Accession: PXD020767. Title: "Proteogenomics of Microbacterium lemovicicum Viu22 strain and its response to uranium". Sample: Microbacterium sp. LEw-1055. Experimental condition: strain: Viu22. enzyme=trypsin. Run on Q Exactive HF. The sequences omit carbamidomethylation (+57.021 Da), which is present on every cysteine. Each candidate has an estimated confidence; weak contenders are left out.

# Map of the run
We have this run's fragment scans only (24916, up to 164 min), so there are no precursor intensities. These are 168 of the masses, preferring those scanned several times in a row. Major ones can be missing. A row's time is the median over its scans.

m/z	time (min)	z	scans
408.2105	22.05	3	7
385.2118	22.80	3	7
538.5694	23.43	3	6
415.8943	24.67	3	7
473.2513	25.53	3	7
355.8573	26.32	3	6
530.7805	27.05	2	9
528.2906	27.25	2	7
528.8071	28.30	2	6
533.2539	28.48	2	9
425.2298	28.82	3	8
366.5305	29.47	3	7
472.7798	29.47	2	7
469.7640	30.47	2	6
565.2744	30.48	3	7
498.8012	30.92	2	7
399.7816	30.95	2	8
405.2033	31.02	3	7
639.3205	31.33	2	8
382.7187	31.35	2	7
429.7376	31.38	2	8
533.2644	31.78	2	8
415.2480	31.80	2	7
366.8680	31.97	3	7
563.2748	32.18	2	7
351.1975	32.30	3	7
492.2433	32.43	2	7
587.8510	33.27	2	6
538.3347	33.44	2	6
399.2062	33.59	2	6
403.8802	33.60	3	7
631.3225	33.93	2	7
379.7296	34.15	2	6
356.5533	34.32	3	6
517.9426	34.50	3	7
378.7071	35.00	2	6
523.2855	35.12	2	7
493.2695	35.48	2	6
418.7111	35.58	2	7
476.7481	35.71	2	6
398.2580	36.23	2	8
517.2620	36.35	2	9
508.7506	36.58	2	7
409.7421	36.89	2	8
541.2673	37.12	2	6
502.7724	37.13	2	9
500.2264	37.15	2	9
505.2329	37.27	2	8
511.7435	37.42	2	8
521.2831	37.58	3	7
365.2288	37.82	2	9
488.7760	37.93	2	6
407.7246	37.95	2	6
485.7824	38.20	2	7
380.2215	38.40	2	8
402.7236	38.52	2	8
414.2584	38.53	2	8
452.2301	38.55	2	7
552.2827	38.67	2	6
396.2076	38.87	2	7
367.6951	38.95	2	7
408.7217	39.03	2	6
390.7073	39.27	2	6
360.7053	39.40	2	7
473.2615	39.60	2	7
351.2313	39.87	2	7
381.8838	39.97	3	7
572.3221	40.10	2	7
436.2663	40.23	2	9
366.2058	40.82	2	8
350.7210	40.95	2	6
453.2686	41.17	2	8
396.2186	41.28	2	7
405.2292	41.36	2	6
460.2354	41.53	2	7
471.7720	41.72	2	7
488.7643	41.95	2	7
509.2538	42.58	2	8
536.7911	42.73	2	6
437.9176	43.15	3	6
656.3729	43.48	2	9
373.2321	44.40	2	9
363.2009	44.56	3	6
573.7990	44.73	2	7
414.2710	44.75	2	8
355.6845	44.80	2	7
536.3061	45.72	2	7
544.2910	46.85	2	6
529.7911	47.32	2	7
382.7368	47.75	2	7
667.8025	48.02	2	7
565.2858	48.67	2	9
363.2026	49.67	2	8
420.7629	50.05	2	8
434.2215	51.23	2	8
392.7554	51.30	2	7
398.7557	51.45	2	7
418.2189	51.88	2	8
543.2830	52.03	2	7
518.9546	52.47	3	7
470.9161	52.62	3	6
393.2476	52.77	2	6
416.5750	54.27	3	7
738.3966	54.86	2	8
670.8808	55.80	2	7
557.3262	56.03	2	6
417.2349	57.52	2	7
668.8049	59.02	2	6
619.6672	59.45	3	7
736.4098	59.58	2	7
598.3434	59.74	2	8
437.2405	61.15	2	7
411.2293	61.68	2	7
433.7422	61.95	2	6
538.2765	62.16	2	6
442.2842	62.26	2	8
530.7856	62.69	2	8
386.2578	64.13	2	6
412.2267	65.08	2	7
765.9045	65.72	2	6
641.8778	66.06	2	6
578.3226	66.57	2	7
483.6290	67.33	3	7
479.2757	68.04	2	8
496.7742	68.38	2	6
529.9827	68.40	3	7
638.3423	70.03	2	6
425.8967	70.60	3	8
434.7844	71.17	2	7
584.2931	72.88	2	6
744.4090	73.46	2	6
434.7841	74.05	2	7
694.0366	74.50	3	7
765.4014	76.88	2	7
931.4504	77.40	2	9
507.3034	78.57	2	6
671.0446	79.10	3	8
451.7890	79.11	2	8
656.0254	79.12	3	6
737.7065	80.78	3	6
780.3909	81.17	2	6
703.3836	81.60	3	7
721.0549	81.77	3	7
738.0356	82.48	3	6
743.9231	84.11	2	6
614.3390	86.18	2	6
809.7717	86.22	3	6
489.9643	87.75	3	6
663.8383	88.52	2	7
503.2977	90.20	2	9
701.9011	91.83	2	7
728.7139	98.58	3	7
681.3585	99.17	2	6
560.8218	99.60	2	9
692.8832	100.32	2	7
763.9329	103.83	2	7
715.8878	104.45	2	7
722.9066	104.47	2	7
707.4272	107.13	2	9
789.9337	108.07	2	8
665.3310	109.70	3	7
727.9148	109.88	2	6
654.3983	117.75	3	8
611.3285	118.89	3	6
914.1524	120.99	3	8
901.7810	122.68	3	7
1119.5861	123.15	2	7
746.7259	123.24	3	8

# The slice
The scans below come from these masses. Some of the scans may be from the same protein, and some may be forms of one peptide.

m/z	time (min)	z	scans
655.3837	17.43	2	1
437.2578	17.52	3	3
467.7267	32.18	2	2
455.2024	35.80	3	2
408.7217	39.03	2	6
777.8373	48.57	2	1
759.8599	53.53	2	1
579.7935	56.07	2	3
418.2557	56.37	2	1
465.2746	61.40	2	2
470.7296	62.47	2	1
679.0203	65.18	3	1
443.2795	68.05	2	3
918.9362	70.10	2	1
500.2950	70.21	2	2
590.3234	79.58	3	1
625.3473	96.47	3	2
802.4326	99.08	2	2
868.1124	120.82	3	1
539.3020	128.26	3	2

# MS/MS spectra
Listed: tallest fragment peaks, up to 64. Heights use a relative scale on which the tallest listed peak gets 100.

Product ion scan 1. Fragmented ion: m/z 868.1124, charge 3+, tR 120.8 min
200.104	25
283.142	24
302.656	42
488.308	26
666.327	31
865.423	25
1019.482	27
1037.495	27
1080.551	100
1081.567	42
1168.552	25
Peak assignments:
ion	m/z
internal AQ	200.104
y4	488.308
b7	666.327
b9	865.423
b11-H2O	1019.482
b11	1037.495
y10	1080.551
b12	1168.552
Likeliest peptide: HIGTDAAAQATMLAAVGYASVDELVK
Confidence: uncertain
Lower-ranked matches: none in contention

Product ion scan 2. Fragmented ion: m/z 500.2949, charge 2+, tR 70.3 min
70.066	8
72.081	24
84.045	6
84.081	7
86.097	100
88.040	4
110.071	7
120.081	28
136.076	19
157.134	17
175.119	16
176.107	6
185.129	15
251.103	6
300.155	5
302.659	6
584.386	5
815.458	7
Peak assignments:
ion	m/z
Imm-V	72.081
Imm-E-H2O	84.045
Imm-L/I	86.097
Imm-D	88.040
a2	157.134
y1	175.119
b2	185.129
b3	300.155
y7	815.458
Likeliest peptide: LADAIELVR
Confidence: probable
Lower-ranked matches: none in contention

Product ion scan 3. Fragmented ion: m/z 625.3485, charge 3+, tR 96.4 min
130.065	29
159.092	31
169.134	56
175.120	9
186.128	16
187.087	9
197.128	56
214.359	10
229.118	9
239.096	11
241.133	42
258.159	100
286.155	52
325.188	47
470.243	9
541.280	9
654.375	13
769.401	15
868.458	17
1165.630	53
Peak assignments:
ion	m/z
Imm-W	159.092
internal VP-CO	169.134
y1	175.120
internal VP	197.128
internal DL	229.118
a2	258.159
b2	286.155
internal PVQ	325.188
y4	470.243
y5	541.280
y6	654.375
y7	769.401
y8	868.458
y11	1165.630
Likeliest peptide: WVVPVQPSIVDLAASHR
Confidence: secure
Lower-ranked matches: none in contention

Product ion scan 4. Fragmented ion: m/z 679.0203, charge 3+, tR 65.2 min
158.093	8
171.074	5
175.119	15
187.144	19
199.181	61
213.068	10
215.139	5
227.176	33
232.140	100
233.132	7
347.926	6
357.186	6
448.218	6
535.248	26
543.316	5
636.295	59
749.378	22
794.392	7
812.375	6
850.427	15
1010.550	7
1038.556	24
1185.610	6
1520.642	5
Peak assignments:
ion	m/z
y1-NH3	158.093
y1	175.119
internal TL-CO	187.144
a2	199.181
internal TL	215.139
b2	227.176
y2	232.140
internal AER	357.186
y4	448.218
y5	535.248
y6	636.295
y7	749.378
y8	850.427
b10	1038.556
Likeliest peptide: ILAERPAGTEFTLTSTDGR
Confidence: secure
Lower-ranked matches: none in contention

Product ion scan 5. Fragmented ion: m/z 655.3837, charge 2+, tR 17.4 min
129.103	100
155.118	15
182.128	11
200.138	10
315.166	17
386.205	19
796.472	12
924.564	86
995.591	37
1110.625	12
Peak assignments:
ion	m/z
y1-H2O	129.103
b2-H2O	182.128
b2	200.138
b3	315.166
b4	386.205
y9	924.564
y10	995.591
y11	1110.625
Likeliest peptide: KADAPASRPGVLK
Confidence: probable
Lower-ranked matches: none in contention

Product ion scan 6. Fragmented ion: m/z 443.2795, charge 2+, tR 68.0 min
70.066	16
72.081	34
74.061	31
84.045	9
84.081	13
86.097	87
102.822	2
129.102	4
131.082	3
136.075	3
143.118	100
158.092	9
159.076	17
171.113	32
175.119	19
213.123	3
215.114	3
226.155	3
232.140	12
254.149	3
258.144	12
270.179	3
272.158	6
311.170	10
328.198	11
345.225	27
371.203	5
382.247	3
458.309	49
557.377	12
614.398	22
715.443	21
Peak assignments:
ion	m/z
Imm-V	72.081
Imm-T	74.061
Imm-L/I	86.097
internal TG-CO	131.082
a2	143.118
y1-NH3	158.092
internal TG	159.076
b2	171.113
y1	175.119
y2-NH3	215.114
y2	232.140
b3-H2O	254.149
internal TGV	258.144
internal GVI	270.179
b3	272.158
b4-H2O	311.170
y3-NH3	328.198
y3	345.225
y4	458.309
y5	557.377
y6	614.398
y7	715.443
Likeliest peptide: GLTGVILGR
Confidence: secure
Lower-ranked matches: none in contention

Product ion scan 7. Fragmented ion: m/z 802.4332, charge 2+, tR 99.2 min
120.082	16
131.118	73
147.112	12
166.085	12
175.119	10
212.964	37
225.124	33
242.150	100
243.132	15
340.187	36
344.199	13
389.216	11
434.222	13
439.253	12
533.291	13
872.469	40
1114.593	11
Peak assignments:
ion	m/z
Imm-F	120.082
y1	147.112
b2-NH3	225.124
b2	242.150
internal IE	243.132
internal IEP	340.187
b3	389.216
y4	434.222
internal PLEV	439.253
y5	533.291
y8	872.469
y10	1114.593
Likeliest peptide: IQFTIEPLEVTADK
Confidence: secure
Lower-ranked matches: none in contention

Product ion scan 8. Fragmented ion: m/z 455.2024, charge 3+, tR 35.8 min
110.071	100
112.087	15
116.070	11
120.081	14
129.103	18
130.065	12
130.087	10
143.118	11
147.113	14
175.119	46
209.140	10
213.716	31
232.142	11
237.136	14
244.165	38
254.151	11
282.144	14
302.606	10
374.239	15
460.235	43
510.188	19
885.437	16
Peak assignments: no assignments
Likeliest peptide: not identified

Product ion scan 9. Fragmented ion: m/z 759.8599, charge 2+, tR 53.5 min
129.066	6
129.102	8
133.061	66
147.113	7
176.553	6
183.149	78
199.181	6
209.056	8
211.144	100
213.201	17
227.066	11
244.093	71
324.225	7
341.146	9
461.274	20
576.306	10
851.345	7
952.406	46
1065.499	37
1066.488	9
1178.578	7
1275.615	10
Peak assignments:
ion	m/z
internal AG	129.066
y1-H2O	129.102
y1	147.113
internal PL-CO	183.149
internal PL	211.144
b2-NH3	227.066
b2	244.093
b3	341.146
y5	461.274
y6	576.306
y8	851.345
y9	952.406
y10	1065.499
y11	1178.578
y12	1275.615
Likeliest peptide: DQPLITCDDAGSVK
Confidence: secure
Lower-ranked matches: none in contention

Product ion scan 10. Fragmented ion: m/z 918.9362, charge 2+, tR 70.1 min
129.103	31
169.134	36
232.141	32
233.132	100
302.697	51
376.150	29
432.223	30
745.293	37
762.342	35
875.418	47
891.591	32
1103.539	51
Peak assignments:
ion	m/z
y2	232.141
a2	233.132
b3	376.150
y4	432.223
y7	762.342
y8	875.418
y10	1103.539
Likeliest peptide: M[+15.9949]LDGTTVEVLNTDAEGR
Confidence: probable
Lower-ranked matches: none in contention

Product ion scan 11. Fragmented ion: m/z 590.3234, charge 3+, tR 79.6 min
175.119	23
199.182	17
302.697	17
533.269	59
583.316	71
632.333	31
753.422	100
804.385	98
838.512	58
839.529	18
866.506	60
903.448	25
Peak assignments:
ion	m/z
y1	175.119
y5	533.269
b5	583.316
y6	632.333
b7	753.422
y8	804.385
a8	838.512
b8	866.506
y9	903.448
Likeliest peptide: RTPIDLGLVGDVGETAR
Confidence: probable
Lower-ranked matches: none in contention

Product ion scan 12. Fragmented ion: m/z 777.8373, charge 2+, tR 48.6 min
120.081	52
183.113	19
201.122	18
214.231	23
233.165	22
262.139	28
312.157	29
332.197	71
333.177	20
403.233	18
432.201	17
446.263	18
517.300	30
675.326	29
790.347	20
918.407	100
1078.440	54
Peak assignments:
ion	m/z
Imm-F	120.081
b2-H2O	183.113
b2	201.122
b3-H2O	312.157
y3	432.201
y6	675.326
y7	790.347
y9	918.407
y10	1078.440
Likeliest peptide: ISEFCGADAATCPR
Confidence: probable
Lower-ranked matches: none in contention

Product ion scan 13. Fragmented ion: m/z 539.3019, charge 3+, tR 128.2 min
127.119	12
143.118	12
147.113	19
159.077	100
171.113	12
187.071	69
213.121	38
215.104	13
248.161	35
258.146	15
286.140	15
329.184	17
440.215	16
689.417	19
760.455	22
Peak assignments:
ion	m/z
internal AV-CO	143.118
y1	147.113
a2	159.077
internal AV	171.113
b2	187.071
internal VD	215.104
y2	248.161
a3	258.146
b3	286.140
internal AVAS	329.184
y7	689.417
y8	760.455
Likeliest peptide: DAVDAITAVASAVALTK
Confidence: probable
Lower-ranked matches: none in contention

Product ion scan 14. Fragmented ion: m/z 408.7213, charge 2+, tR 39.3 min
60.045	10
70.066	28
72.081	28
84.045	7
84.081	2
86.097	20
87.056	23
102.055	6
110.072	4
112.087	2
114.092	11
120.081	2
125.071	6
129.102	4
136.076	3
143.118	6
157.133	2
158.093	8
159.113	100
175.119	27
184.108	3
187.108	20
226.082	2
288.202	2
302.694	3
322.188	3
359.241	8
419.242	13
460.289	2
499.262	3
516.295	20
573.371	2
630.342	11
Peak assignments:
ion	m/z
a1	60.045
Imm-P	70.066
Imm-V	72.081
Imm-N	87.056
Imm-R-NH3	112.087
Imm-F	120.081
y1-NH3	158.093
a2	159.113
y1	175.119
b2	187.108
y2	322.188
y3	419.242
y4	516.295
y5	630.342
Likeliest peptide: SVNPPFR
Confidence: secure
Lower-ranked matches: none in contention

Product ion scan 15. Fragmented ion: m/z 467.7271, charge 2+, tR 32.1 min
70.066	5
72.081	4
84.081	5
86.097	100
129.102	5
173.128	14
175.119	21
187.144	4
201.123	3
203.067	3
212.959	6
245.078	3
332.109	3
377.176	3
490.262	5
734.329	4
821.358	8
Peak assignments:
ion	m/z
Imm-L/I	86.097
a2	173.128
y1	175.119
b2	201.123
internal SD	203.067
internal DE	245.078
internal SDE	332.109
y3	377.176
y4	490.262
y6	734.329
y7	821.358
Likeliest peptide: LSDELSDR
Confidence: secure
Lower-ranked matches: none in contention

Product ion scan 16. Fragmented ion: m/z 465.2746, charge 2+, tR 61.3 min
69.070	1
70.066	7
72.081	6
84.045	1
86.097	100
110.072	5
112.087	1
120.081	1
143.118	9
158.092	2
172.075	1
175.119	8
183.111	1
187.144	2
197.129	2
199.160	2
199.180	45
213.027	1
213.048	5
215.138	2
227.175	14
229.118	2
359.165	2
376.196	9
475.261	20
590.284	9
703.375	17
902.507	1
Peak assignments:
ion	m/z
Imm-V	72.081
Imm-L/I	86.097
Imm-R-NH3	112.087
y1-NH3	158.092
y1	175.119
a2	199.180
b2	227.175
internal LD	229.118
y4-NH3	359.165
y4	376.196
y5	475.261
y6	590.284
y7	703.375
Likeliest peptide: LILDVGGSR
Confidence: secure
Lower-ranked matches: none in contention

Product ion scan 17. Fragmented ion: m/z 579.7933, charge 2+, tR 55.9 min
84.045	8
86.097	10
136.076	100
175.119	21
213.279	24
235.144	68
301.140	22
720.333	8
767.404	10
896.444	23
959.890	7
Peak assignments:
ion	m/z
Imm-E-H2O	84.045
Imm-L/I	86.097
Imm-Y	136.076
y1	175.119
a2	235.144
y7	767.404
y8	896.444
Likeliest peptide: YVESLSAYAR
Confidence: probable
Lower-ranked matches: none in contention

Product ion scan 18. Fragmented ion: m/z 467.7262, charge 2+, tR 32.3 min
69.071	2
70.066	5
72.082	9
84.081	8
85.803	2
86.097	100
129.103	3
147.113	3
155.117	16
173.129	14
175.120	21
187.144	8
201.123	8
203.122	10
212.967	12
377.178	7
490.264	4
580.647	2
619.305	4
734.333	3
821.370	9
Same precursor as scan 15 and at about the same time. Shared peaks include that scan's b2, y1, y3, y4, y6 and y7.
Peak assignments:
ion	m/z
Imm-L/I	86.097
a2	173.129
y1	175.120
b2	201.123
y3	377.178
y4	490.264
y5	619.305
y6	734.333
y7	821.370
Likeliest peptide: LSDELSDR
Confidence: secure
Lower-ranked matches: none in contention

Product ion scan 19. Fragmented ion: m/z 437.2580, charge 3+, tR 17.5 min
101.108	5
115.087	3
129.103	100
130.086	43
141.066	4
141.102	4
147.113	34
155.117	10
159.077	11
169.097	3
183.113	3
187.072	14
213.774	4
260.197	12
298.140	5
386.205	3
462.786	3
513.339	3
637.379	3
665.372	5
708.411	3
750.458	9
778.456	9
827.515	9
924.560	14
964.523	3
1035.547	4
Peak assignments:
ion	m/z
a1	101.108
y1-H2O	129.103
y1-NH3	130.086
internal AS-H2O	141.066
internal AP-CO	141.102
y1	147.113
internal AS	159.077
internal AP	169.097
b2-NH3	183.113
internal AD	187.072
y2	260.197
b3-NH3	298.140
b4	386.205
y9^2	462.786
y5	513.339
y8	827.515
y9	924.560
Likeliest peptide: KADAPASRPGVLK
Confidence: probable
Lower-ranked matches: none in contention

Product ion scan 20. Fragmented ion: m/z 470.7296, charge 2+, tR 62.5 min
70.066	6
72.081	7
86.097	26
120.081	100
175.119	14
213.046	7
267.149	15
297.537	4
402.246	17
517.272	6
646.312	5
Peak assignments:
ion	m/z
Imm-L/I	86.097
Imm-F	120.081
y1	175.119
a2	267.149
y4	402.246
y5	517.272
y6	646.312
Likeliest peptide: FFEDGLGR
Confidence: secure
Lower-ranked matches: none in contention

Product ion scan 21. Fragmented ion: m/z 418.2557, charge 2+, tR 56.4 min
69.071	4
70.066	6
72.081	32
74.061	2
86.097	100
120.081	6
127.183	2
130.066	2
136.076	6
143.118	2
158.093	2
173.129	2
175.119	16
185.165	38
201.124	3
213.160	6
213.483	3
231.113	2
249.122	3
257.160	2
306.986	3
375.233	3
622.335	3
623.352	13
Peak assignments:
ion	m/z
Imm-V	72.081
Imm-T	74.061
Imm-L/I	86.097
Imm-F	120.081
y1-NH3	158.093
internal VT-CO	173.129
y1	175.119
a2	185.165
internal VT	201.124
b2	213.160
internal TF-H2O	231.113
internal TF	249.122
y2-NH3	257.160
y3	375.233
y5	623.352
Likeliest peptide: IVTFTVR
Confidence: favoured
Lower-ranked matches: none in contention

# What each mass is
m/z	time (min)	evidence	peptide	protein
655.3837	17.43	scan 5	KADAPASRPGVLK	-
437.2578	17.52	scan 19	KADAPASRPGVLK	-
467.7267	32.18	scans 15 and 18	LSDELSDR	-
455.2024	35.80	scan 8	unassigned	-
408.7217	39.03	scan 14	SVNPPFR	-
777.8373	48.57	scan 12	ISEFCGADAATCPR	-
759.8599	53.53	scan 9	DQPLITCDDAGSVK	-
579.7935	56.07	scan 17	YVESLSAYAR	uvrA
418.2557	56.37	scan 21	IVTFTVR (uncertain)	-
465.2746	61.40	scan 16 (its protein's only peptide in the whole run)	LILDVGGSR	DNA-binding protein (A0A147ETZ3) (rests on one peptide)
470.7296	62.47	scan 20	FFEDGLGR	-
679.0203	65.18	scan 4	ILAERPAGTEFTLTSTDGR	-
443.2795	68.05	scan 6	GLTGVILGR	-
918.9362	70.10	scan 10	M[+15.9949]LDGTTVEVLNTDAEGR	-
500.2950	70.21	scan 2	LADAIELVR	-
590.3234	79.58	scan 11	RTPIDLGLVGDVGETAR	-
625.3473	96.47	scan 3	WVVPVQPSIVDLAASHR	-
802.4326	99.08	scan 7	IQFTIEPLEVTADK	-
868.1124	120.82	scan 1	HIGTDAAAQATMLAAVGYASVDELVK (uncertain)	-
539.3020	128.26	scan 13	DAVDAITAVASAVALTK	-